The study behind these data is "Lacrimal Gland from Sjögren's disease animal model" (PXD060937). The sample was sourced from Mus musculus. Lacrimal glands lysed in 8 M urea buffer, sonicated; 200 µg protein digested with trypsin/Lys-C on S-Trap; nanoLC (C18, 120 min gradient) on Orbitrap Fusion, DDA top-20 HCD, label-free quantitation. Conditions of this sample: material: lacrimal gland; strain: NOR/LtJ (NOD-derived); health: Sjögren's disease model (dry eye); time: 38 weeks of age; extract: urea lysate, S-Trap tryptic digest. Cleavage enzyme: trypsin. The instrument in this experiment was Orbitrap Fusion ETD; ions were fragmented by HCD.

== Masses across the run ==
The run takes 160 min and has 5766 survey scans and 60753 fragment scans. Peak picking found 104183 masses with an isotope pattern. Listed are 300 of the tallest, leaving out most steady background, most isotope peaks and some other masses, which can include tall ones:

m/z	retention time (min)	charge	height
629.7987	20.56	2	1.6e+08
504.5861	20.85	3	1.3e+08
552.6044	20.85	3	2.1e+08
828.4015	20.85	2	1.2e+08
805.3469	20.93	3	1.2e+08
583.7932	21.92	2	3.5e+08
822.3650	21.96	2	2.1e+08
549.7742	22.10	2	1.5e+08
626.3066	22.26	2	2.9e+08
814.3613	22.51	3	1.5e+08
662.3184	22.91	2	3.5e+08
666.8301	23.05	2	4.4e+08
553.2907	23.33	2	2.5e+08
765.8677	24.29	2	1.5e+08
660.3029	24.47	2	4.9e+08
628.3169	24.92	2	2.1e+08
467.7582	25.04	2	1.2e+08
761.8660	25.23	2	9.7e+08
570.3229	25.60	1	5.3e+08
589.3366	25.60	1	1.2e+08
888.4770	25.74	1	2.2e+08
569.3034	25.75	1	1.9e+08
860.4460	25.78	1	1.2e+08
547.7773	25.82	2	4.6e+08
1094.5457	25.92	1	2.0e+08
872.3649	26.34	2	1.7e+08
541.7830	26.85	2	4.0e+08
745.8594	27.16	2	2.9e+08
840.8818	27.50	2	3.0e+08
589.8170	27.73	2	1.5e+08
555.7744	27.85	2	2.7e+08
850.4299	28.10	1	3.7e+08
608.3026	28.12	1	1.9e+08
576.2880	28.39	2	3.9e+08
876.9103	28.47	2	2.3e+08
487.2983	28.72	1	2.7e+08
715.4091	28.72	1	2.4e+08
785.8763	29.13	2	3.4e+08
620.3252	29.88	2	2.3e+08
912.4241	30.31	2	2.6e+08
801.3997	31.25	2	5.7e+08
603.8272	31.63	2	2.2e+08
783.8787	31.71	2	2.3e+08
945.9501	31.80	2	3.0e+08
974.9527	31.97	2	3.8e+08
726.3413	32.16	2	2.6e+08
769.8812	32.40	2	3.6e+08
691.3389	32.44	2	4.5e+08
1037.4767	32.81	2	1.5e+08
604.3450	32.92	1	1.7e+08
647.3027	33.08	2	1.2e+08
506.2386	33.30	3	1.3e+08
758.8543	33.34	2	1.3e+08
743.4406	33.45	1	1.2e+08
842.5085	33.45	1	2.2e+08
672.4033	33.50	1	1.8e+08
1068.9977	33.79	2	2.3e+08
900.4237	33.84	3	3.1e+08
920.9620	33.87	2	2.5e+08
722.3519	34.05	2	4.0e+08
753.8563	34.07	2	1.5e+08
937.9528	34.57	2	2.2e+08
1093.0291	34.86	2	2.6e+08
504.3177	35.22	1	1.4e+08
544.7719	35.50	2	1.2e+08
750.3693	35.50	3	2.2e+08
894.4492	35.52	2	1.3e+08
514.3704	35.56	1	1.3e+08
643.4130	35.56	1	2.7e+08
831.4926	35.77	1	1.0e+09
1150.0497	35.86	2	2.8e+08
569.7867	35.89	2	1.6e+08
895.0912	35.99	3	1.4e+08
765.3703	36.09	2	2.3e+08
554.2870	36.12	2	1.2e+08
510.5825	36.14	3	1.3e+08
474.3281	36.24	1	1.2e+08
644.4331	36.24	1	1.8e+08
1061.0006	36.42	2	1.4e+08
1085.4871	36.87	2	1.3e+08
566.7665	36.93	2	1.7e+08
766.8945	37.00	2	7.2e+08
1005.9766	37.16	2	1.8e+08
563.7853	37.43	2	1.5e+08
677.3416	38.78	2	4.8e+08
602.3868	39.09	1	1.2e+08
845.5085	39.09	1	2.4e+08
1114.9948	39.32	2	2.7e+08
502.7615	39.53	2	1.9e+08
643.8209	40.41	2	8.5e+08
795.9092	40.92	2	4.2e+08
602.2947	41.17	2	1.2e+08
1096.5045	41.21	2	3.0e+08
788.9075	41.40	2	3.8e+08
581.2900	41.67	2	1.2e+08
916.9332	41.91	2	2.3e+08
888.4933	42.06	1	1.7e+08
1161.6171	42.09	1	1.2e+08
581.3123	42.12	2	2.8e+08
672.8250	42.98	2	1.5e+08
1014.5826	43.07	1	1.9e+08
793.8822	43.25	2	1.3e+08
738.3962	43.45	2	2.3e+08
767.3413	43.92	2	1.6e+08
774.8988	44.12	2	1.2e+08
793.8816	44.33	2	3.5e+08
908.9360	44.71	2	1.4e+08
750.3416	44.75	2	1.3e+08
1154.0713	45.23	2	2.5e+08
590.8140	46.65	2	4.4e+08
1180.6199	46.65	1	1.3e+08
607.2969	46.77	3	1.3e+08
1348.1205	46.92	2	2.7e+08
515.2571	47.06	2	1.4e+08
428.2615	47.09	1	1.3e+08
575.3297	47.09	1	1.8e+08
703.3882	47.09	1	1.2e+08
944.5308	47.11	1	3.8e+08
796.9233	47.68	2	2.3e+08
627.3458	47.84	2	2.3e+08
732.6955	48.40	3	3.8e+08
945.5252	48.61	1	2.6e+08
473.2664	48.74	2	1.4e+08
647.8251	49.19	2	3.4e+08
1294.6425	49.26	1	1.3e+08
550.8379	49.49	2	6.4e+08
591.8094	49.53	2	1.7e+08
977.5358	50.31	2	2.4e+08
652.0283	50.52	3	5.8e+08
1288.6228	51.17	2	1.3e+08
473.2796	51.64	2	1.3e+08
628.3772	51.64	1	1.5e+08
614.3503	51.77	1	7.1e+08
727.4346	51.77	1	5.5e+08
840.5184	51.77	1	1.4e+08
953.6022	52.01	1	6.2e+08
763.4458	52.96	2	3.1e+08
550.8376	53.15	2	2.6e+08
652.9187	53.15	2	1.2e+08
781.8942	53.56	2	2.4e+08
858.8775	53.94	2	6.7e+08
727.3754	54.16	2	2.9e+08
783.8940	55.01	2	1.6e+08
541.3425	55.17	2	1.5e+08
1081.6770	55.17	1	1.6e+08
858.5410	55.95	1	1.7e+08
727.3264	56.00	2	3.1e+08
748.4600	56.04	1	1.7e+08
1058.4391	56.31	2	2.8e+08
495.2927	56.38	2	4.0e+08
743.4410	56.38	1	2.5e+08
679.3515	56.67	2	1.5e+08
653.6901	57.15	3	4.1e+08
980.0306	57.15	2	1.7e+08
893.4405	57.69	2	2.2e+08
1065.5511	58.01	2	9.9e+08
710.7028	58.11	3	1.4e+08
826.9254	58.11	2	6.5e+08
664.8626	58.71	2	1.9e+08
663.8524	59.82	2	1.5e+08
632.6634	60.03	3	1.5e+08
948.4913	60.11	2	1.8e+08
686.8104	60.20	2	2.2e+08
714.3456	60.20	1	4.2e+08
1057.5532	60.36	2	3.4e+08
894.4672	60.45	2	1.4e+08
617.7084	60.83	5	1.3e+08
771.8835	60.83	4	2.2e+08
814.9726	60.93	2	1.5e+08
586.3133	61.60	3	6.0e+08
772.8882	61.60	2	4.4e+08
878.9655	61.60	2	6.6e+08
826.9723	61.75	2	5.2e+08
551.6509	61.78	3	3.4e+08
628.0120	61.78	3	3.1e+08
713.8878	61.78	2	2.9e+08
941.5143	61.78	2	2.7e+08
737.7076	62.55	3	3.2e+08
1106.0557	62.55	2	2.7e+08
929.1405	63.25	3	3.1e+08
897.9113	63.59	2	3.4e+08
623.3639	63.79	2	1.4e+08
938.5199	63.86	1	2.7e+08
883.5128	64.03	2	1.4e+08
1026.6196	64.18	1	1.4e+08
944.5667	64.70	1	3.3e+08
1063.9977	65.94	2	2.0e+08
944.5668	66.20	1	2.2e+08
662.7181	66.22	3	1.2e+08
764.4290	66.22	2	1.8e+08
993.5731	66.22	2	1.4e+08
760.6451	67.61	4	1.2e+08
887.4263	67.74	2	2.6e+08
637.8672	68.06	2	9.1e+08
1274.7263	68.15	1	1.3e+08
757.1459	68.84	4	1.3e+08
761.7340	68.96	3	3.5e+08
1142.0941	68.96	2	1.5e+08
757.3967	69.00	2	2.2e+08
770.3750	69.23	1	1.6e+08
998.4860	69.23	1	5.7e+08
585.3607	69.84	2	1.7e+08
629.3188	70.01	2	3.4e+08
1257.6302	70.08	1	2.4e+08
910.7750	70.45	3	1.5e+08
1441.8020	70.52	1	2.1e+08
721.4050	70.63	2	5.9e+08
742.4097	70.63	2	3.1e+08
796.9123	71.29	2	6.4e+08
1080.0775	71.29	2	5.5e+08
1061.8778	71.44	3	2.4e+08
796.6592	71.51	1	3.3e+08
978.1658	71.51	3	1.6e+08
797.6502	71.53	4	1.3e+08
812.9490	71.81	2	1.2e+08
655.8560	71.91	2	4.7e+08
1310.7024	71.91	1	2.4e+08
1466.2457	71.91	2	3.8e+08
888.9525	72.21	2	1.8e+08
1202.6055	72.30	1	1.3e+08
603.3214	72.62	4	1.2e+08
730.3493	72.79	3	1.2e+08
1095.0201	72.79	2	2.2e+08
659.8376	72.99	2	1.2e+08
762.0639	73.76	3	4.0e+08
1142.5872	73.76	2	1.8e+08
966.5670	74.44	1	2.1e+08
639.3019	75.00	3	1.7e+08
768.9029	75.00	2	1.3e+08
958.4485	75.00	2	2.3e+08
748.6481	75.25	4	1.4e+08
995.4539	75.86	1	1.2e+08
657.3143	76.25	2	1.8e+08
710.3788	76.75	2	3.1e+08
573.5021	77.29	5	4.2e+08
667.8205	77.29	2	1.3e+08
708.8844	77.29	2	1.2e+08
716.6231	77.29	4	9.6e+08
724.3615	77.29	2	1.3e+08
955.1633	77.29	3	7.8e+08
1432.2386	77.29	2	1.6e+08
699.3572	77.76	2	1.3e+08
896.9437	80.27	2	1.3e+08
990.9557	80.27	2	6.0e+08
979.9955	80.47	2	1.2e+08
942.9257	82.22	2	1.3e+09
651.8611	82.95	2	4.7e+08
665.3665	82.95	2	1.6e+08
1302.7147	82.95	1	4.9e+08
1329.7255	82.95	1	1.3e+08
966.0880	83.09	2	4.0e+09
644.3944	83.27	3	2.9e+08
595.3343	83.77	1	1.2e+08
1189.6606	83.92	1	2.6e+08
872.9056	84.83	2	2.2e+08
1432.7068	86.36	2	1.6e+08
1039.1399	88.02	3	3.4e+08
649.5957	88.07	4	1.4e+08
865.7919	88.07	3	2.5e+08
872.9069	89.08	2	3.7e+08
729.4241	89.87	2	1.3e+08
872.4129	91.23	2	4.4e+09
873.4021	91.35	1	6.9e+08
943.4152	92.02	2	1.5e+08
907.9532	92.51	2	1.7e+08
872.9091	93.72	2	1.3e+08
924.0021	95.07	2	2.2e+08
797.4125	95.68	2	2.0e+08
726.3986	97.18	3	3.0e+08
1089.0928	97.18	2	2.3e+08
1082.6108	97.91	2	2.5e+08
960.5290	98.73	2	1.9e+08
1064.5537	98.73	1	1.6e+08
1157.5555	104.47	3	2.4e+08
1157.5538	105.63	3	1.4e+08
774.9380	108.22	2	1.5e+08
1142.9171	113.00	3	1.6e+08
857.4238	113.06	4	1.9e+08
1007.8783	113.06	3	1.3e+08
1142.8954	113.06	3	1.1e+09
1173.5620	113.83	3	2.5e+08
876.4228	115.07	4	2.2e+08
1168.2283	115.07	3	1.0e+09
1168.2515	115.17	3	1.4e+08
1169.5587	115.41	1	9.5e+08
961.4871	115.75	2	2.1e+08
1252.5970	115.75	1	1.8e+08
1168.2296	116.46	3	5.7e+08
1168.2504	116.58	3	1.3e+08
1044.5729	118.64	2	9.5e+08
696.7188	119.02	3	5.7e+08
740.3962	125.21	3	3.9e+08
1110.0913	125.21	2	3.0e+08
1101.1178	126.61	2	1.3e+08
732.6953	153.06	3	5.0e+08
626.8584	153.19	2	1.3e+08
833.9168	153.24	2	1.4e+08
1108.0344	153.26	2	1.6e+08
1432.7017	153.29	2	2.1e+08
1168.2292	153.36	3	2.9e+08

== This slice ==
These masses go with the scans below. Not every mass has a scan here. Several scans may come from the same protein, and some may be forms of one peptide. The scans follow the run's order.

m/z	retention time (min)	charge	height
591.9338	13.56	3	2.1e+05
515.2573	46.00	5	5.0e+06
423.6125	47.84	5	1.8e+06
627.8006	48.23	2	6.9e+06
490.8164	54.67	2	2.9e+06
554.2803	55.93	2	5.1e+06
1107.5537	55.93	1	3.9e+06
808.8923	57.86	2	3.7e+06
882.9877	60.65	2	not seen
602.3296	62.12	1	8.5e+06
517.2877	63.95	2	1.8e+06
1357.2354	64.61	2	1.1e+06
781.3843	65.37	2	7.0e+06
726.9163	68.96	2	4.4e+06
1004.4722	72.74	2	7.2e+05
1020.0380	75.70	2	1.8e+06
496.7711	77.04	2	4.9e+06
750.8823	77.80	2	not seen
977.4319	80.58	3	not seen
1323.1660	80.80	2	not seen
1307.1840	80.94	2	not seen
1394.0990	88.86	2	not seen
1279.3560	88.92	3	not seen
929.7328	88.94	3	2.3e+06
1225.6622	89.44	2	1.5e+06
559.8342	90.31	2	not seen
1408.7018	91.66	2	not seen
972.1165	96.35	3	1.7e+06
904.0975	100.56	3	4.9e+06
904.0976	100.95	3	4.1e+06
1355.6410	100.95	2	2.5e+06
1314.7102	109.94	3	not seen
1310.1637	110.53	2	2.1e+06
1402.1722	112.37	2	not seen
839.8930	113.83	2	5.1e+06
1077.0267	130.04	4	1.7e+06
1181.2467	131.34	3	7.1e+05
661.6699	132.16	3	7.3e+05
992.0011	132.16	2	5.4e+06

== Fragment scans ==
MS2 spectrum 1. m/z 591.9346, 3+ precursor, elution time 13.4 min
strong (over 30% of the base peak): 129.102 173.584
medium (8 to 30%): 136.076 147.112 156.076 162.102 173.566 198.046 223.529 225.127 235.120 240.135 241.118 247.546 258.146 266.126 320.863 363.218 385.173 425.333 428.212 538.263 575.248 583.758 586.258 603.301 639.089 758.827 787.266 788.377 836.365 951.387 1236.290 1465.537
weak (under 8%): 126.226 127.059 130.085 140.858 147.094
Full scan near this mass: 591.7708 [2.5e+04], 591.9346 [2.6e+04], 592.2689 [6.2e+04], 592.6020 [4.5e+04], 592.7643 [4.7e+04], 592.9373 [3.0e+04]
Sequences that fit:
* KELNSNHDGADETSEK 90%
Peak assignments: 129.10 = y1-H2O, 130.09 = y1-NH3, 147.11 = y1, 173.58 = y3-NH3 2+, 240.14 = b2-H2O, 241.12 = b2-NH3, 258.15 = b2, 586.26 = prec-NH3 3+, 758.83 = y14 2+, 836.37 = y8, 951.39 = y9

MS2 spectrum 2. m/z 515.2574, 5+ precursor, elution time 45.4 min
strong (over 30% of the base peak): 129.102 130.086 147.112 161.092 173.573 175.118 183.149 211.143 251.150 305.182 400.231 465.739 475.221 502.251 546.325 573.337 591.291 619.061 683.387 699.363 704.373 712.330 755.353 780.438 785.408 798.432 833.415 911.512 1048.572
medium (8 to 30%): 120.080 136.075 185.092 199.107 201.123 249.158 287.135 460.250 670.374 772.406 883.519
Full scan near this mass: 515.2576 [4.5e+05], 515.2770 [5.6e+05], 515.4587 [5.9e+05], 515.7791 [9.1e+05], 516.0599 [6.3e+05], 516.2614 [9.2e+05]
Sequences that fit:
* TSNRPLMVIHHLDEC[+45.9877]PHSQALK 60%
Peak assignments: 129.10 = y1-H2O, 130.09 = y1-NH3, 147.11 = y1, 161.09 = a2, 287.14 = internal SQA, 475.22 = y12 3+, 546.33 = y5, 683.39 = y6, 712.33 = y12 2+, 780.44 = y7

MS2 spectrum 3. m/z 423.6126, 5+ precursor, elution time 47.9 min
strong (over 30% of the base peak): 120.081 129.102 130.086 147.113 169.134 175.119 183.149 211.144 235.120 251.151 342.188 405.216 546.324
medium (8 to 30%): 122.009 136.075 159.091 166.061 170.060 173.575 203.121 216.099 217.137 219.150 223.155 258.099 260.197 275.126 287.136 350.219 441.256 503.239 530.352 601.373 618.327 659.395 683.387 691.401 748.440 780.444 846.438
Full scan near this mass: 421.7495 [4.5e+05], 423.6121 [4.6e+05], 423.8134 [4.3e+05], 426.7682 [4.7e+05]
Sequences that fit:
* PLMVIHHLDEC[+45.9877]PHSQALK 99%
Peak assignments: 129.10 = y1-H2O, 130.09 = y1-NH3, 147.11 = y1, 183.15 = a2, 211.14 = b2, 216.10 = internal SQ, 223.16 = internal IH-CO, 235.12 = internal PH, 251.15 = internal IH, 260.20 = y2, 275.13 = internal HH, 287.14 = internal SQA, 342.19 = b3, 350.22 = internal VIH, 441.26 = b4, 503.24 = internal HHLD, 546.32 = y5, 683.39 = y6, 691.40 = b6, 780.44 = y7

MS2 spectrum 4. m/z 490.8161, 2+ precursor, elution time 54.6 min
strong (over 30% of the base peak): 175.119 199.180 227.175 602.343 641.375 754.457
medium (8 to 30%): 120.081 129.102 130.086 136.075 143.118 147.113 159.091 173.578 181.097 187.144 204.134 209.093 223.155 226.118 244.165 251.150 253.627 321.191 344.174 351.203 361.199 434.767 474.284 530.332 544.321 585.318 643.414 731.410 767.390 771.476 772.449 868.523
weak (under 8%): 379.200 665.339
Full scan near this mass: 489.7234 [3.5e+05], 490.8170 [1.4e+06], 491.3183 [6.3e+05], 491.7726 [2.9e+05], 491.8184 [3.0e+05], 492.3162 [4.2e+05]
Sequences that fit:
* LILPGLQAR 80%
Peak assignments: 175.12 = y1, 199.18 = a2, 227.18 = b2, 321.19 = y6 2+, 544.32 = y5, 641.38 = y6, 754.46 = y7

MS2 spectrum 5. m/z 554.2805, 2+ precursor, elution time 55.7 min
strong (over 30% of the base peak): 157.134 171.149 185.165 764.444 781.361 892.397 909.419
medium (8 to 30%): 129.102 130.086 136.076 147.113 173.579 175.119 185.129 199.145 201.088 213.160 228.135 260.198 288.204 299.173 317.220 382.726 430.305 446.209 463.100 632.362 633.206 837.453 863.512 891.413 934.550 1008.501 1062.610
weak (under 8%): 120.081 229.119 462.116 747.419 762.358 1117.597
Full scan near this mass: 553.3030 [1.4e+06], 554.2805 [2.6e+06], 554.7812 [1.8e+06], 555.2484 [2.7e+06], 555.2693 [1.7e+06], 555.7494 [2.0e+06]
Sequences that fit:
* VVQC[+45.9877]SDLGLK 99%
Peak assignments: 129.10 = y1-H2O, 130.09 = y1-NH3, 147.11 = y1, 171.15 = a2, 199.15 = b2, 228.14 = internal VQ, 229.12 = internal DL, 260.20 = y2, 317.22 = y3, 430.31 = y4, 446.21 = y8-H2O 2+, 632.36 = y6, 781.36 = y7, 891.41 = y8-H2O, 892.40 = y8-NH3, 909.42 = y8

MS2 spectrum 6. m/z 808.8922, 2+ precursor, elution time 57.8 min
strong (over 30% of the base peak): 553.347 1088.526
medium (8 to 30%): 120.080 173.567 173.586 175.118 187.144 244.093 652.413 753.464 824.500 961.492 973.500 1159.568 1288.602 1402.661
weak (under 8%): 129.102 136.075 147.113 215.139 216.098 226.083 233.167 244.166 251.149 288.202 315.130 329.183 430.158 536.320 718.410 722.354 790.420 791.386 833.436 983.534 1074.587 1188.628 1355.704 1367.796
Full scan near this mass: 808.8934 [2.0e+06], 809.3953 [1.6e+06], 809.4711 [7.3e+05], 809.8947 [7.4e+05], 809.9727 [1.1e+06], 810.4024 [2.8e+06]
Sequences that fit:
* TLNEADC[+45.9877]ATVPPAIR 99%
Peak assignments: 175.12 = y1, 187.14 = a2, 215.14 = b2, 216.10 = internal NE-CO, 226.08 = internal NE-H2O, 244.09 = internal NE, 288.20 = y2, 315.13 = internal NEA, 329.18 = b3, 430.16 = internal NEAD, 536.32 = y5-NH3, 553.35 = y5, 652.41 = y6, 753.46 = y7, 824.50 = y8, 973.50 = y9, 1088.53 = y10, 1159.57 = y11, 1288.60 = y12, 1402.66 = y13

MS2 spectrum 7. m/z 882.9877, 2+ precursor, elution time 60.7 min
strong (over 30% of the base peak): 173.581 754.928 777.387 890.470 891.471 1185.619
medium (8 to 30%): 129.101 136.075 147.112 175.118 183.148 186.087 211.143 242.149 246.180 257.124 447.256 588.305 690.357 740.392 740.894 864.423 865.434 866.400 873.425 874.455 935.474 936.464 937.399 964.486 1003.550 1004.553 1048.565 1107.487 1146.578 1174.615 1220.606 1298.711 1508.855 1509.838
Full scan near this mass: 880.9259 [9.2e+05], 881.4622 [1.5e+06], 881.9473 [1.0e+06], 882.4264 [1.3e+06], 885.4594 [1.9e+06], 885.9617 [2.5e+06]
Sequences that fit:
* NAAPILHLSGMDVTVVK 99%
Peak assignments: 129.10 = y1-H2O, 147.11 = y1, 186.09 = b2, 246.18 = y2, 257.12 = b3, 754.93 = y14 2+, 935.47 = y9, 1048.57 = y10, 1185.62 = y11, 1220.61 = b12, 1298.71 = y12, 1508.86 = y14

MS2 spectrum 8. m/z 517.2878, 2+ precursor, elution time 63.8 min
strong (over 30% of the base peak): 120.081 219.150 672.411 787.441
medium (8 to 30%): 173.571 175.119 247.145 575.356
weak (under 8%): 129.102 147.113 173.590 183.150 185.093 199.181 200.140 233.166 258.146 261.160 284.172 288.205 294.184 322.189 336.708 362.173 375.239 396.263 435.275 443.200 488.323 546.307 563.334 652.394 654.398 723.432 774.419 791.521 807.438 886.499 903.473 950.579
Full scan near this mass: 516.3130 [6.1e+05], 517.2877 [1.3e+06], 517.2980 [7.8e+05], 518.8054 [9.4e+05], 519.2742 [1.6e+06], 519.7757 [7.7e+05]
Sequences that fit:
* FVDPSLTVR 99%
Peak assignments: 120.08 = imm F, 175.12 = y1, 185.09 = internal PS, 219.15 = a2, 247.15 = b2, 336.71 = y6 2+, 362.17 = b3, 375.24 = y3, 488.32 = y4, 575.36 = y5, 654.40 = y6-H2O, 672.41 = y6, 787.44 = y7, 886.50 = y8

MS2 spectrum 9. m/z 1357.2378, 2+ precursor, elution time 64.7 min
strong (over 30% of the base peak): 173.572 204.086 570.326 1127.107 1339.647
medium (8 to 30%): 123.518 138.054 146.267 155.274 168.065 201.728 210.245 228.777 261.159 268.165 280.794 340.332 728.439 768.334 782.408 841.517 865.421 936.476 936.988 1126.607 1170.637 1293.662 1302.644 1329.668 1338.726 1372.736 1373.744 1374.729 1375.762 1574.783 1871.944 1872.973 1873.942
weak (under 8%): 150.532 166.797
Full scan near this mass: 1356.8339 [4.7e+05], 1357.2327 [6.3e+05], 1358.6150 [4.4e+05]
Sequences that fit:
* LFISPGLLPEAPTQSGPPKPDPAGTPK at M+1 60%
Peak assignments: 261.16 = b2, 268.17 = internal PGL, 570.33 = y6, 728.44 = b7, 782.41 = y8, 841.52 = b8, 936.48 = y19 2+, 1126.61 = y23 2+, 1127.11 = y23 2+ iso1, 1871.94 = y19

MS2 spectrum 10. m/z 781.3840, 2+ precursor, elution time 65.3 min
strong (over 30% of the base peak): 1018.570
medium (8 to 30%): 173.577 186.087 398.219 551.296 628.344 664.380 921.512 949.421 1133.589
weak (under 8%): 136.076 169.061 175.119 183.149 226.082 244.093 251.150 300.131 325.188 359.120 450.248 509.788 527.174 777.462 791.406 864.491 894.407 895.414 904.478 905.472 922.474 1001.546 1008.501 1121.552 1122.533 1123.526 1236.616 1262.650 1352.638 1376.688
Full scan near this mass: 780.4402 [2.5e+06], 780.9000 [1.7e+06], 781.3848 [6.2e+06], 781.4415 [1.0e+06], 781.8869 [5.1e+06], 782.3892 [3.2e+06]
Sequences that fit:
* GQNEDPGSLLTQFR 99%
Peak assignments: 169.06 = b2-NH3, 175.12 = y1, 186.09 = b2, 226.08 = internal NE-H2O, 244.09 = internal NE, 300.13 = b3, 359.12 = internal NED, 450.25 = y3, 509.79 = y9 2+, 527.17 = b5-NH3, 551.30 = y4, 664.38 = y5, 777.46 = y6, 864.49 = y7, 904.48 = y8-NH3, 921.51 = y8, 1001.55 = y9-NH3, 1018.57 = y9, 1133.59 = y10, 1262.65 = y11, 1376.69 = y12

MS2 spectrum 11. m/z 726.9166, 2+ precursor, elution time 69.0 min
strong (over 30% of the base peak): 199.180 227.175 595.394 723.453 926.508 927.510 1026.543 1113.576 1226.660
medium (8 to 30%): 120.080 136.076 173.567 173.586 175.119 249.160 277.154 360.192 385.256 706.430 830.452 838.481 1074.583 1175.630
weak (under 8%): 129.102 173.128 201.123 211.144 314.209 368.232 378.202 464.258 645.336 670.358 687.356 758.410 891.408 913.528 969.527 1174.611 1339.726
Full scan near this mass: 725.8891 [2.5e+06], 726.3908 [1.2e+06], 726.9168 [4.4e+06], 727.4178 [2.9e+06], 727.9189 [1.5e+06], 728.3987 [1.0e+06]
Sequences that fit:
* LLISGMDQPLPLR 99%
Peak assignments: 173.13 = internal IS-CO, 175.12 = y1, 199.18 = a2, 201.12 = internal IS, 211.14 = internal PL, 227.18 = b2, 314.21 = internal LIS, 368.23 = y3-NH3, 385.26 = y3, 595.39 = y5, 706.43 = y6-NH3, 723.45 = y6, 838.48 = y7, 969.53 = y8, 1026.54 = y9, 1113.58 = y10, 1226.66 = y11

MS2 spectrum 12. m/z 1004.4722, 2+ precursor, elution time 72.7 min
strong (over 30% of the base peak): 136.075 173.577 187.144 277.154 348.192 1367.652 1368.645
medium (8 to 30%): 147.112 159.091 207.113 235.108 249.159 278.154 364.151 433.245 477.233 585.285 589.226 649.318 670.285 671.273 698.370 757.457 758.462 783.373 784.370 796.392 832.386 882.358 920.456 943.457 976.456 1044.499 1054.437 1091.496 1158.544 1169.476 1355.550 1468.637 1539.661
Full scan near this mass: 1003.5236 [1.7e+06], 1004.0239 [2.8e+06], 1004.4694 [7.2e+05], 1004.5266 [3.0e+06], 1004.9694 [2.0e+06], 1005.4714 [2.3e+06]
Sequences that fit:
* LYAYEPSDTALLYDNMK at M+1 75%
Peak assignments: 136.08 = imm Y, 147.11 = y1, 249.16 = a2, 277.15 = b2, 278.15 = y2, 348.19 = b3, 364.15 = internal AYE, 585.29 = internal PSDTAL, 670.29 = y5, 783.37 = y6, 784.37 = y6 iso1, 1367.65 = y12, 1368.65 = y12 iso1

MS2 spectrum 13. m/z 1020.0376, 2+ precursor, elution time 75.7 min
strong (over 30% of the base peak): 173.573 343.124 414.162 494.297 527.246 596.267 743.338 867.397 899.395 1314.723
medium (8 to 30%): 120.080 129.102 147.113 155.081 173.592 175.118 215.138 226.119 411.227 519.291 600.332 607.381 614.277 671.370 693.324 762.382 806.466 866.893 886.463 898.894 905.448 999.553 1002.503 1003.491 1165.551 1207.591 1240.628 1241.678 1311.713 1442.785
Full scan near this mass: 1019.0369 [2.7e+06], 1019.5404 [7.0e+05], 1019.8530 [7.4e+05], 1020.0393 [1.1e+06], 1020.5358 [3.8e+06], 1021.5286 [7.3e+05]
Sequences that fit:
* LEGDALEQAIISQAPQVEK 90%
Peak assignments: 129.10 = y1-H2O, 147.11 = y1, 215.14 = a2, 600.33 = y5, 671.37 = y6, 886.46 = y8, 999.55 = y9, 1240.63 = b12, 1311.71 = y12

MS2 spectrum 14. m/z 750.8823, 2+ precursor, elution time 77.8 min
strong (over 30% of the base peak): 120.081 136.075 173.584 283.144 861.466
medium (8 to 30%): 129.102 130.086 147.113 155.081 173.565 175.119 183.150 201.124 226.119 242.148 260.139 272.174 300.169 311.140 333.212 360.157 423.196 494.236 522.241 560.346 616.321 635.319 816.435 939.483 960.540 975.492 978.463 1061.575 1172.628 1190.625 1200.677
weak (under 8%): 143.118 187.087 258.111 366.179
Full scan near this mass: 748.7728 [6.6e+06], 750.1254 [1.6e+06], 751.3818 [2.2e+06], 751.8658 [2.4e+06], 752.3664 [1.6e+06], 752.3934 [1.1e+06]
Sequences that fit:
* YFETVSDVLNSVK 99%
Peak assignments: 120.08 = imm F, 129.10 = y1-H2O, 130.09 = y1-NH3, 136.08 = imm Y, 147.11 = y1, 201.12 = internal TV, 283.14 = a2, 311.14 = b2, 333.21 = y3, 560.35 = y5, 861.47 = y8, 960.54 = y9, 1061.58 = y10, 1172.63 = y11-H2O, 1190.63 = y11

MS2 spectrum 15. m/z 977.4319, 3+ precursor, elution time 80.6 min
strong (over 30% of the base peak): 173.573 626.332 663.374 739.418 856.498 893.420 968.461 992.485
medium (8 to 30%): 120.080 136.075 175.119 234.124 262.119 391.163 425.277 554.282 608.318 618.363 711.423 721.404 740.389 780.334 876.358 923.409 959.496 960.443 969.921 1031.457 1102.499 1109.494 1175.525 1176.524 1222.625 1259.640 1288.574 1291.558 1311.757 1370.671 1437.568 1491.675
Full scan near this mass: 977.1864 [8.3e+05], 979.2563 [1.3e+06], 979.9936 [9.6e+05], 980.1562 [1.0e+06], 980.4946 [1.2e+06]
Sequences that fit:
* HVN[+0.9840]GQDQIVPGLYAC[+45.9877]GEAAC[+45.9877]ASVHGANR 75%
* HVNGQDQ[+0.9840]IVPGLYAC[+45.9877]GEAAC[+45.9877]ASVHGANR 5%
* HVNGQ[+0.9840]DQIVPGLYAC[+45.9877]GEAAC[+45.9877]ASVHGANR 5%
Localization is not certain.
Peak assignments under the best match: 136.08 = imm Y, 175.12 = y1, 554.28 = y5, 740.39 = y7, 780.33 = b7, 893.42 = b8, 969.92 = y19 2+, 992.49 = b9, 1031.46 = y10, 1102.50 = y11, 1259.64 = b12, 1288.57 = y13, 1437.57 = y14

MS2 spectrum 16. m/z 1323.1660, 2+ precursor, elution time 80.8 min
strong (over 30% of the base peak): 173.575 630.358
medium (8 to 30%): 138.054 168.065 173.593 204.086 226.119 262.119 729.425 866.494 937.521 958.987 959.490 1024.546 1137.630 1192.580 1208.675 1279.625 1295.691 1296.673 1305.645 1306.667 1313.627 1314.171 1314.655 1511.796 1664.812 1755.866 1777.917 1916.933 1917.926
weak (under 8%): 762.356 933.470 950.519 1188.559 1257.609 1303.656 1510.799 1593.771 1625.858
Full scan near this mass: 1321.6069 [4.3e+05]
Sequences that fit:
* NFSSISAALEDSQSALSAHVPALSSR 90%
Peak assignments: 262.12 = b2, 630.36 = y6, 729.43 = y7, 866.49 = y8, 937.52 = y9, 1024.55 = y10, 1137.63 = y11, 1192.58 = b24 2+, 1208.68 = y12, 1257.61 = y25-NH3 2+, 1295.69 = y13, 1314.17 = prec-H2O 2+, 1314.66 = prec-NH3 2+, 1510.80 = y15, 1511.80 = y15 iso1, 1916.93 = b19, 1917.93 = b19 iso1

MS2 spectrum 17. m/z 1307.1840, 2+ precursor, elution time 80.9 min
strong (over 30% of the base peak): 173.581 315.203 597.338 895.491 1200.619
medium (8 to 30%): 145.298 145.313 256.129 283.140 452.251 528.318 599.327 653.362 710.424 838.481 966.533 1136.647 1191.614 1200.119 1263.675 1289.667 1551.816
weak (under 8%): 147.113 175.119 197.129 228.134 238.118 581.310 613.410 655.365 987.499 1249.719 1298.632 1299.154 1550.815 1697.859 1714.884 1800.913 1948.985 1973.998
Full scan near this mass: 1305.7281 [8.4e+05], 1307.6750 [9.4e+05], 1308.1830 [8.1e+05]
Sequences that fit:
* TLPGTPVFSYGDELGLQGALPGQPAK 90%
Peak assignments: 147.11 = y1, 197.13 = b2-H2O, 238.12 = internal PGT-H2O, 256.13 = internal PGT, 283.14 = internal PGQ, 315.20 = y3, 452.25 = b5-H2O, 597.34 = y6, 710.42 = y7, 838.48 = y9, 966.53 = y10, 1136.65 = y12, 1191.61 = y24-NH3 2+, 1200.12 = y24 2+, 1200.62 = y24 2+ iso1, 1249.72 = y13, 1550.82 = y16, 1551.82 = y16 iso1, 1800.91 = y18

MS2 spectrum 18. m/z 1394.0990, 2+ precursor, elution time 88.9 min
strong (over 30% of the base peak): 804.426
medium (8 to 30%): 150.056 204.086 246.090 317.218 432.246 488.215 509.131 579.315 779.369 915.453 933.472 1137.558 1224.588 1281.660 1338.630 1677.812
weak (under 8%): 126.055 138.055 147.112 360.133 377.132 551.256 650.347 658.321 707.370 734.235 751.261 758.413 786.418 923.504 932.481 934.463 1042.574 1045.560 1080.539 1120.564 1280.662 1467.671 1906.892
Sequences that fit:
* NMNC[+45.9877]IEMGGNPLENSGFEPGAFDGLK 99%
Peak assignments: 147.11 = y1, 246.09 = b2, 317.22 = y3, 360.13 = b3, 377.13 = internal NC[+45.9877]I, 432.25 = y4, 488.22 = internal PGAFD, 509.13 = b4, 579.32 = y5, 650.35 = y6, 707.37 = y7, 734.24 = b6-NH3, 751.26 = b6, 786.42 = y8-H2O, 804.43 = y8, 915.45 = y9-H2O, 933.47 = y9, 1080.54 = y10, 1137.56 = y11, 1224.59 = y12, 1338.63 = y13, 1467.67 = y14, 1677.81 = y16

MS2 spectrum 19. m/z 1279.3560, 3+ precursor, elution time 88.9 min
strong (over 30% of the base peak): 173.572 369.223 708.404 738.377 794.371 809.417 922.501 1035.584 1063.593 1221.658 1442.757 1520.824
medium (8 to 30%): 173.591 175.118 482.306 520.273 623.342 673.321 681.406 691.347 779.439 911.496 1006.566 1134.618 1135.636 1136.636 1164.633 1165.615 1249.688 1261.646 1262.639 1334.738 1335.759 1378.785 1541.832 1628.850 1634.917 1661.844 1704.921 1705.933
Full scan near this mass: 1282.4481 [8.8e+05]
Sequences that fit:
* KPGILGDSPLGTLQAGAQPSNSLLGELSAGGGLAPELPPR 90%
Peak assignments: 175.12 = y1, 369.22 = y3, 482.31 = y4, 708.40 = y6, 779.44 = y7, 1006.57 = y10, 1035.58 = b11, 1063.59 = y11, 1134.62 = y12, 1136.64 = b12, 1221.66 = y13, 1334.74 = y14, 1520.82 = y16, 1704.92 = b18, 1705.93 = b18 iso1

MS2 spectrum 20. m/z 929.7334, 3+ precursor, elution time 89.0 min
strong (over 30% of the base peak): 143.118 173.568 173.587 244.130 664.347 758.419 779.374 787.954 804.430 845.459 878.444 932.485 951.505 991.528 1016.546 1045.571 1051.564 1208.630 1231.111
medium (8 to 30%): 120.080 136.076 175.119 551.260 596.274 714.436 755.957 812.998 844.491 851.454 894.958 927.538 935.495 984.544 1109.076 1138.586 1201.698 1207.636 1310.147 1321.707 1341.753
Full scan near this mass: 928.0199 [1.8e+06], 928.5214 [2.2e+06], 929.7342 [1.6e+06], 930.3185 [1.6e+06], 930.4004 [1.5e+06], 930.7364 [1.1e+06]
Sequences that fit:
* NMNC[+45.9877]IEMGGNPLENSGFEPGAFDGLK 60%
Peak assignments: 120.08 = imm F, 804.43 = y8

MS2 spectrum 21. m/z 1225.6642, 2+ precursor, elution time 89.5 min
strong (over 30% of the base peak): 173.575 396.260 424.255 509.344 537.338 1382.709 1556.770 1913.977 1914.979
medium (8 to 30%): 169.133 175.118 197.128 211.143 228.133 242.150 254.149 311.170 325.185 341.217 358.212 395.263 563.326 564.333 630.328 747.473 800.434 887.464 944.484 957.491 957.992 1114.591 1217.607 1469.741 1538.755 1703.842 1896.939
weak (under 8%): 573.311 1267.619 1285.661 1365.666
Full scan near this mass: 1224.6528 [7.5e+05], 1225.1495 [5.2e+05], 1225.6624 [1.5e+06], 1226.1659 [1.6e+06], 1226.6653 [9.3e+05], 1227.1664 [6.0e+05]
Sequences that fit:
* PVGGLLPLFSSPGGGGLGSGLGGGLGGGR 99%
Peak assignments: 169.13 = a2, 175.12 = y1, 197.13 = b2, 211.14 = internal LP, 228.13 = internal GGL, 254.15 = b3, 311.17 = b4, 341.22 = internal GGLL, 358.21 = internal PLF, 396.26 = a5, 424.26 = b5, 509.34 = a6, 537.34 = b6, 573.31 = y7, 630.33 = y8, 747.47 = b8, 800.43 = y10, 887.46 = y11, 944.48 = y12, 957.49 = y23 2+, 957.99 = y23 2+ iso1, 1114.59 = y14, 1285.66 = y17, 1382.71 = y18, 1469.74 = y19, 1538.76 = y20-H2O, 1556.77 = y20, 1703.84 = y21, 1896.94 = y23-NH3, 1913.98 = y23, 1914.98 = y23 iso1

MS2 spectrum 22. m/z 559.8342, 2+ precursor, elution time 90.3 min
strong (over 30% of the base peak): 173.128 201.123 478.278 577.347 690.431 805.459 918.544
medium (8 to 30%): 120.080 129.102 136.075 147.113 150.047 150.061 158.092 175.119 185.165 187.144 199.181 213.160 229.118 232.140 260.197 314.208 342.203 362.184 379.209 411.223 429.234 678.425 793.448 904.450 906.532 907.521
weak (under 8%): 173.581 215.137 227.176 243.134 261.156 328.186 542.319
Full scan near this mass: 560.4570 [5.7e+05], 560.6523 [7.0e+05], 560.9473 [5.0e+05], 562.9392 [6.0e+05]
Sequences that fit:
* SLLDLVVFGR 99%
Peak assignments: 120.08 = imm F, 158.09 = y1-NH3, 173.13 = a2, 175.12 = y1, 185.17 = internal LV-CO, 199.18 = internal LL-CO, 201.12 = b2, 213.16 = internal LV, 227.18 = internal LL, 229.12 = internal LD, 232.14 = y2, 314.21 = b3, 328.19 = internal DLV, 342.20 = internal LLD, 362.18 = y3-NH3, 379.21 = y3, 411.22 = b4-H2O, 429.23 = b4, 478.28 = y4, 542.32 = b5, 577.35 = y5, 690.43 = y6, 805.46 = y7, 918.54 = y8

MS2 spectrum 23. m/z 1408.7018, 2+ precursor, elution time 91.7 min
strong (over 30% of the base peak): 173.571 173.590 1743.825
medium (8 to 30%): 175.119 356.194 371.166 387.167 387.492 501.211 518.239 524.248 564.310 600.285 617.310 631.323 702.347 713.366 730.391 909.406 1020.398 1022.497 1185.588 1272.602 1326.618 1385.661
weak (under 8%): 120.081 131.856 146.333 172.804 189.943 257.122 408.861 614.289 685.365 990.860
Sequences that fit:
* LNQQFVPFTQLDLSYLQQEAYDR 90%
Peak assignments: 120.08 = imm F, 175.12 = y1, 356.19 = b3, 371.17 = internal NQQ, 518.24 = internal NQQF, 524.25 = y4, 614.29 = b5-NH3, 631.32 = b5, 702.35 = internal PFTQLD, 713.37 = b6-NH3, 730.39 = b6, 909.41 = y7, 1022.50 = y8, 1272.60 = y10, 1385.66 = y11

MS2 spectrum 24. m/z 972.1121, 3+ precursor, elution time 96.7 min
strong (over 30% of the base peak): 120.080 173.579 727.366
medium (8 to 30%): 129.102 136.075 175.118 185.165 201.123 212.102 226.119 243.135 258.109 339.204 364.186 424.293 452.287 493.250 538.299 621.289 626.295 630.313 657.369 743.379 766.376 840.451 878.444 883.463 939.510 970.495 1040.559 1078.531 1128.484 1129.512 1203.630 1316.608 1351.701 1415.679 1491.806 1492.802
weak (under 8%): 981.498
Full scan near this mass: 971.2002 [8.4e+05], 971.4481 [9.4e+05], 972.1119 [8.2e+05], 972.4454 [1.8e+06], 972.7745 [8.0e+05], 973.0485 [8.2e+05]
Sequences that fit:
* NPTGDGQSLEELSSC[+45.9877]FYTVIPHNFGR 90%
Peak assignments: 120.08 = imm F, 136.08 = imm Y, 175.12 = y1, 201.12 = internal SL, 212.10 = b2, 243.14 = internal LE, 364.19 = y6 2+, 493.25 = y4, 630.31 = y5, 727.37 = y6, 840.45 = y7, 939.51 = y8, 1040.56 = y9, 1128.48 = b11, 1203.63 = y10

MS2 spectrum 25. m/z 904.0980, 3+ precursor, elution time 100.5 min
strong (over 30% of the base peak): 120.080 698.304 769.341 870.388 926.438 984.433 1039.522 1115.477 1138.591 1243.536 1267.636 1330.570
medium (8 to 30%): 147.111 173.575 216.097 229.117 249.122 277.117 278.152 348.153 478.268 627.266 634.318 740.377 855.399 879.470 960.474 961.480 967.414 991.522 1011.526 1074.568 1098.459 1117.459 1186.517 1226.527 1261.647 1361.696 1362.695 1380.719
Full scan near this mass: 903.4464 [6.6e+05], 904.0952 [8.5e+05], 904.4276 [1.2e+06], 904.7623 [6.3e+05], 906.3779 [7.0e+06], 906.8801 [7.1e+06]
Sequences that fit:
* FEALAAHDALVELSGAMNTAAC[+45.9877]SLMK 99%
Peak assignments: 120.08 = imm F, 147.11 = y1, 216.10 = internal NT, 229.12 = internal VE, 249.12 = a2, 277.12 = b2, 278.15 = y2, 348.15 = b3, 478.27 = y4, 627.27 = y5, 634.32 = b12 2+, 698.30 = y6, 740.38 = b7, 769.34 = y7, 855.40 = b8, 870.39 = y8, 926.44 = b9, 967.41 = y9-NH3, 984.43 = y9, 1011.53 = a10, 1039.52 = b10, 1098.46 = y10-NH3, 1115.48 = y10, 1138.59 = b11, 1186.52 = y11, 1243.54 = y12, 1267.64 = b12, 1330.57 = y13, 1362.70 = b13-H2O, 1380.72 = b13

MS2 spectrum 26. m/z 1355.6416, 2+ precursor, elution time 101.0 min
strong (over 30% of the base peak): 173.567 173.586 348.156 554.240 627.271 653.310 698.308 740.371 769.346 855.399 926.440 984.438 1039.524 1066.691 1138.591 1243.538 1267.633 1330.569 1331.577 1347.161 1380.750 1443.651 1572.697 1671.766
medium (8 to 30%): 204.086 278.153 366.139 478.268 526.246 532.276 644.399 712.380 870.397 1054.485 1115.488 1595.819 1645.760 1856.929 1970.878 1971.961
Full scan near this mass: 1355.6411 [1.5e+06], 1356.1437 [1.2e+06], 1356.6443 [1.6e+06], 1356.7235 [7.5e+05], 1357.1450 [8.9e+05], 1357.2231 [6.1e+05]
The same neutral mass as scan 25, at another charge and at about the same time. Recurring here: that scan's y5, y6, y7, y8, y9, y10, y12 and y13.
Sequences that fit:
* FEALAAHDALVELSGAMNTAAC[+45.9877]SLMK 99%
Peak assignments: 278.15 = y2, 348.16 = b3, 478.27 = y4, 532.28 = b5, 627.27 = y5, 698.31 = y6, 712.38 = a7, 740.37 = b7, 769.35 = y7, 855.40 = b8, 870.40 = y8, 926.44 = b9, 984.44 = y9, 1039.52 = b10, 1054.49 = y20 2+, 1115.49 = y10, 1138.59 = b11, 1243.54 = y12, 1267.63 = b12, 1330.57 = y13, 1331.58 = y13 iso1, 1443.65 = y14, 1572.70 = y15, 1595.82 = b16, 1671.77 = y16, 1970.88 = y19
Further peaks fit a co-eluting peptide: AVMDHVSDSFLETNVPLLVLIEAAK (2+, m/z 1356.22): 554.24 = b5, 644.40 = y6, 653.31 = b6, 1066.69 = y10, 1645.76 = b15

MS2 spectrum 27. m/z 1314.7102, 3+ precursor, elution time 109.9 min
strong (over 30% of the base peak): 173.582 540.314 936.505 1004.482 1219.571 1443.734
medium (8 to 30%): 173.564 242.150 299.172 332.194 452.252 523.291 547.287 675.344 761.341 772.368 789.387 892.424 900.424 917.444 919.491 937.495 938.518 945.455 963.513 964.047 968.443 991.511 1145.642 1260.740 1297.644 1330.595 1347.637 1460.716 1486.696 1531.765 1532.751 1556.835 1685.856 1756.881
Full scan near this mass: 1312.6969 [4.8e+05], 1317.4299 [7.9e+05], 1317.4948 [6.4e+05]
Sequences that fit:
* QGLLGAPPAMPLLSGPALSTALLQLALQSQSQNQSQGQK 90%
Peak assignments: 242.15 = internal LQ, 299.17 = b3, 332.19 = y3, 452.25 = b5-NH3, 523.29 = b6-NH3, 540.31 = b6, 547.29 = y5, 675.34 = y6, 772.37 = y7-NH3, 789.39 = y7, 900.42 = y8-NH3, 917.44 = y8, 936.51 = b10, 991.51 = y18-NH3 2+, 1004.48 = y9, 1219.57 = y11, 1330.60 = y12-NH3, 1347.64 = y12, 1460.72 = y13, 1531.77 = y14

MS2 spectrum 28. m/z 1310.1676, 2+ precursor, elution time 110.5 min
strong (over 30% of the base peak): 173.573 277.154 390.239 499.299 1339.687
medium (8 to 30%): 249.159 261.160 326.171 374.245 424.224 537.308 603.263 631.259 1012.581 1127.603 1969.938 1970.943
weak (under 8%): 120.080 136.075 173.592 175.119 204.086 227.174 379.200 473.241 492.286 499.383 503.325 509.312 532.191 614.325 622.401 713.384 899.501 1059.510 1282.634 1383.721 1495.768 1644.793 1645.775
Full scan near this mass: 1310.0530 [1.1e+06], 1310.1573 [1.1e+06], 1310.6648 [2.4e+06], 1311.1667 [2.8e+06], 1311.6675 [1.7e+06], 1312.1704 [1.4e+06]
Sequences that fit:
* LYILFPLDC[+45.9877]GVPDN[+0.9840]LSVVDPNIR 99%
Peak assignments: 120.08 = imm F, 136.08 = imm Y, 175.12 = y1, 227.17 = internal IL, 249.16 = a2, 261.16 = internal LF, 277.15 = b2, 326.17 = internal PLD, 374.25 = internal ILF, 390.24 = b3, 473.24 = internal FPLD, 499.30 = y4, 503.33 = b4, 532.19 = internal PLDC[+45.9877]G, 537.31 = internal YILF, 614.33 = y5, 631.26 = internal PLDC[+45.9877]GV, 713.38 = y6, 899.50 = y8, 1012.58 = y9, 1127.60 = y10, 1339.69 = y12, 1495.77 = y14, 1644.79 = y15, 1969.94 = y18, 1970.94 = y18 iso1

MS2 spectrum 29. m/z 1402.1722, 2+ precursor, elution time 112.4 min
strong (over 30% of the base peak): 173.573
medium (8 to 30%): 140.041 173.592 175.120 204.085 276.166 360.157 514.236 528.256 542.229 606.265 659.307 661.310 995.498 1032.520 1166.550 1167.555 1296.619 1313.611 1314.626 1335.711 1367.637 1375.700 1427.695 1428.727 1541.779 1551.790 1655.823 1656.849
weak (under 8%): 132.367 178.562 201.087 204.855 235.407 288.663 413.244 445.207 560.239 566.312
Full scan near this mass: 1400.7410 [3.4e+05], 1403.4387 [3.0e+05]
Sequences that fit:
* EALMDVMPYVDILFGNETEAATFAR 90%
Peak assignments: 175.12 = y1, 201.09 = b2, 445.21 = b4, 542.23 = b5-H2O, 560.24 = b5, 659.31 = b6, 995.50 = y9, 1166.55 = y11, 1167.56 = y11 iso1, 1313.61 = y12

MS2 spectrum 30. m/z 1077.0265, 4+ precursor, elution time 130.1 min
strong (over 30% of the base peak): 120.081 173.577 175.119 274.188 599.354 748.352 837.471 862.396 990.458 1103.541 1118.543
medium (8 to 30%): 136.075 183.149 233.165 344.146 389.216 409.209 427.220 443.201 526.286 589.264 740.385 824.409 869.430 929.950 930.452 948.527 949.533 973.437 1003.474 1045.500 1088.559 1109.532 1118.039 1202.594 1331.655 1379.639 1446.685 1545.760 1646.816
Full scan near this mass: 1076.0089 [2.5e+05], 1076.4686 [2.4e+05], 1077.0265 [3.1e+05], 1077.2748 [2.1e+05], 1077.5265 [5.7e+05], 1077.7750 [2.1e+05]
Sequences that fit:
* FLGPEIFFHPEFANPDFTQPISEVVDEVIQNC[+45.9877]PIDVR 90%
Peak assignments: 120.08 = imm F, 175.12 = y1, 233.17 = a2, 274.19 = y2, 344.15 = internal VDE, 389.22 = y3, 427.22 = internal PISE, 589.26 = internal PDFTQ, 599.35 = y5, 748.35 = y6, 862.40 = y7, 929.95 = b16 2+, 930.45 = b16 2+ iso1, 973.44 = y8-NH3, 990.46 = y8, 1003.47 = b17 2+, 1045.50 = b18-NH3 2+, 1088.56 = b9, 1103.54 = y9, 1109.53 = b19-NH3 2+, 1118.04 = b19 2+, 1118.54 = b19 2+ iso1, 1202.59 = y10, 1331.66 = y11, 1446.69 = y12, 1545.76 = y13, 1646.82 = b14

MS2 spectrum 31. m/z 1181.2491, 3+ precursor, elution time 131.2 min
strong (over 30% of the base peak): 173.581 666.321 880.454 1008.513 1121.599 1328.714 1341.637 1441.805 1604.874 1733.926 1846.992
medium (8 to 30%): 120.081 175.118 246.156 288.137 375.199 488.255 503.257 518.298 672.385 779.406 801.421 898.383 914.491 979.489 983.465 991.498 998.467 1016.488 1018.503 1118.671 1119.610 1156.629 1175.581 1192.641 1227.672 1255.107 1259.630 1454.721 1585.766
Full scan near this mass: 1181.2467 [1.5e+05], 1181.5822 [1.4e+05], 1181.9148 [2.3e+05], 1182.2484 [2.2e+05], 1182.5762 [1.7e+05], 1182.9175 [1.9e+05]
Sequences that fit:
* GMVWNTDLVETLELQNLMLC[+45.9877]ALQTIYGAEAR 99%
Peak assignments: 175.12 = y1, 246.16 = y2, 288.14 = b3, 375.20 = y3, 503.26 = y5, 666.32 = y6, 779.41 = y7, 880.45 = y8, 991.50 = y9-NH3, 998.47 = b9-H2O, 1008.51 = y9, 1016.49 = b9, 1018.50 = y18-H2O 2+, 1121.60 = y10, 1175.58 = prec-NH3 3+, 1192.64 = y11, 1255.11 = y22-NH3 2+, 1341.64 = y12, 1454.72 = y13, 1585.77 = y14

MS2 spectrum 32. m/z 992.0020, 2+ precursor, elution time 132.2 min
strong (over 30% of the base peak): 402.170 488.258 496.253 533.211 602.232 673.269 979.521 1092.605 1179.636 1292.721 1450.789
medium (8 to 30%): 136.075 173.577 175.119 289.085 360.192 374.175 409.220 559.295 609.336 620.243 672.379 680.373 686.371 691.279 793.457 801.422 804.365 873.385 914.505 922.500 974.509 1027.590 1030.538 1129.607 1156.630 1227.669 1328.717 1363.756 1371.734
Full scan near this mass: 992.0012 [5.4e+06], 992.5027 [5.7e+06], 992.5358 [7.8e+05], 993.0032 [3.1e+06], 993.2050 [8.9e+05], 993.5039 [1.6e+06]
Sequences that fit:
* [+42.0106]-MDLMSALSLGELALSFSR 99%
Peak assignments: 175.12 = y1, 289.09 = b2, 374.18 = a3, 402.17 = b3, 409.22 = y3, 496.25 = y4, 533.21 = b4, 602.23 = b5-H2O, 609.34 = y5, 620.24 = b5, 673.27 = b6-H2O, 680.37 = y6, 691.28 = b6, 793.46 = y7, 804.37 = b7, 873.39 = b8-H2O, 922.50 = y8, 979.52 = y9, 1092.61 = y10, 1179.64 = y11, 1292.72 = y12, 1363.76 = y13, 1450.79 = y14
Further peaks fit a co-eluting peptide: IGVGAPVYMAAVLEYLTAEILELAGNAAR (3+, m/z 992.54): 488.26 = y5, 559.30 = y6, 672.38 = y7, 801.42 = y8, 914.51 = y9, 1027.59 = y10, 1030.54 = b11, 1129.61 = b12, 1156.63 = y11, 1227.67 = y12, 1328.72 = y13, 1371.73 = b14

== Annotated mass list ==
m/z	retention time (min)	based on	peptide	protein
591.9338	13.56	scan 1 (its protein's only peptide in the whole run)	KELNSNHDGADETSEK	Set (rests on one peptide)
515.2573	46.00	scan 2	TSNRPLMVIHHLDEC[+45.9877]PHSQALK (uncertain)	Agr2, if the peptide is right
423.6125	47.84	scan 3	PLMVIHHLDEC[+45.9877]PHSQALK	Agr2
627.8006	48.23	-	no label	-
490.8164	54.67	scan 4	LILPGLQAR (uncertain)	Sting1, if the peptide is right
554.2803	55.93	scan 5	VVQC[+45.9877]SDLGLK	Bgn
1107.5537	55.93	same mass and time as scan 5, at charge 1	VVQC[+45.9877]SDLGLK	Bgn
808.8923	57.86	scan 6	TLNEADC[+45.9877]ATVPPAIR	Sdha
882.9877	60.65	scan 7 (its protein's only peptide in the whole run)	NAAPILHLSGMDVTVVK	Agk (rests on one peptide)
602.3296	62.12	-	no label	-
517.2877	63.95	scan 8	FVDPSLTVR	Agr2 (or a close relative)
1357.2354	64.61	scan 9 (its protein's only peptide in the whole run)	LFISPGLLPEAPTQSGPPKPDPAGTPK at M+1 (uncertain)	Gpr108, if the peptide is right (rests on one peptide)
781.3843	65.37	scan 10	GQNEDPGSLLTQFR	Slc3a2
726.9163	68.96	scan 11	LLISGMDQPLPLR	Sting1
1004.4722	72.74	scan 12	LYAYEPSDTALLYDNMK at M+1 (uncertain)	Agr2, if the peptide is right
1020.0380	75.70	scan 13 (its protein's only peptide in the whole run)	LEGDALEQAIISQAPQVEK	Zap70 (rests on one peptide)
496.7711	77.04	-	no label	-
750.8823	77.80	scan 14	YFETVSDVLNSVK	Cog2
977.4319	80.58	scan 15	HVN[+0.9840]GQDQIVPGLYAC[+45.9877]GEAAC[+45.9877]ASVHGANR (site uncertain)	Sdha
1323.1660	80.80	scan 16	NFSSISAALEDSQSALSAHVPALSSR	Cog2
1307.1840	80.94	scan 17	TLPGTPVFSYGDELGLQGALPGQPAK	Slc3a2
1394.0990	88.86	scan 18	NMNC[+45.9877]IEMGGNPLENSGFEPGAFDGLK	Bgn
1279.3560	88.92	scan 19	KPGILGDSPLGTLQAGAQPSNSLLGELSAGGGLAPELPPR	Raver1
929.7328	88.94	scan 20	NMNC[+45.9877]IEMGGNPLENSGFEPGAFDGLK (uncertain)	Bgn, if the peptide is right
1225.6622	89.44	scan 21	PVGGLLPLFSSPGGGGLGSGLGGGLGGGR	Man1a1
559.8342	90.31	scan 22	SLLDLVVFGR	Sdha
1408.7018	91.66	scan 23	LNQQFVPFTQLDLSYLQQEAYDR	Mgat1
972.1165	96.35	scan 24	NPTGDGQSLEELSSC[+45.9877]FYTVIPHNFGR	Parp3
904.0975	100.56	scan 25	FEALAAHDALVELSGAMNTAAC[+45.9877]SLMK	Fh
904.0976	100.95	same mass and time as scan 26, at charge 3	FEALAAHDALVELSGAMNTAAC[+45.9877]SLMK	Fh
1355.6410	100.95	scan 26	FEALAAHDALVELSGAMNTAAC[+45.9877]SLMK	Fh
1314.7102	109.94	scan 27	QGLLGAPPAMPLLSGPALSTALLQLALQSQSQNQSQGQK	Raver1
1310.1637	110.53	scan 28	LYILFPLDC[+45.9877]GVPDN[+0.9840]LSVVDPNIR	Sting1
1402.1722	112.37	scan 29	EALMDVMPYVDILFGNETEAATFAR	Adk
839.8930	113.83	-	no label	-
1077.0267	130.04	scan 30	FLGPEIFFHPEFANPDFTQPISEVVDEVIQNC[+45.9877]PIDVR	Actr3
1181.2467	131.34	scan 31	GMVWNTDLVETLELQNLMLC[+45.9877]ALQTIYGAEAR	Sdha
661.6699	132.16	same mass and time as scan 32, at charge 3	[+42.0106]-MDLMSALSLGELALSFSR	Tmem38a
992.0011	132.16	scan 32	[+42.0106]-MDLMSALSLGELALSFSR	Tmem38a

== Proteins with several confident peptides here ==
- Scans 3 and 8: 2 peptides of Anterior gradient protein 2 homolog (Agr2, O88312). These scans cover residues 71-88 and 130-138 of its 175 residues. 1 of the peptides could also come from a close relative. Scans 2 and 12 may belong here too.
- Scans 5 and 18: 2 peptides of Biglycan (Bgn, P28653). These scans cover residues 74-83 and 185-210 of its 369 residues. Scan 20 may belong here too.
- Scans 6, 15, 22 and 31: 4 peptides of Succinate dehydrogenase [ubiquinone] flavoprotein subunit, mitochondrial (Sdha, Q8K2B3). These scans cover residues 424-451, 456-465, 555-585 and 648-662 of its 664 residues.
- Scans 10 and 17: 2 peptides of Amino acid transporter heavy chain SLC3A2 (Slc3a2, P10852). These scans cover residues 353-378 and 404-417 of its 526 residues.
- Scans 11 and 28: 2 peptides of Stimulator of interferon genes protein (Sting1, Q3TBT3). These scans cover residues 197-219 and 362-374 of its 378 residues. Scan 4 may belong here too.
- Scans 14 and 16: 2 peptides of Conserved oligomeric Golgi complex subunit 2 (Cog2, Q921L5). These scans cover residues 537-562 and 638-650 of its 731 residues.
- Scans 19 and 27: 2 peptides of Ribonucleoprotein PTB-binding 1 (Raver1, Q9CW46). These scans cover residues 359-437 of its 748 residues.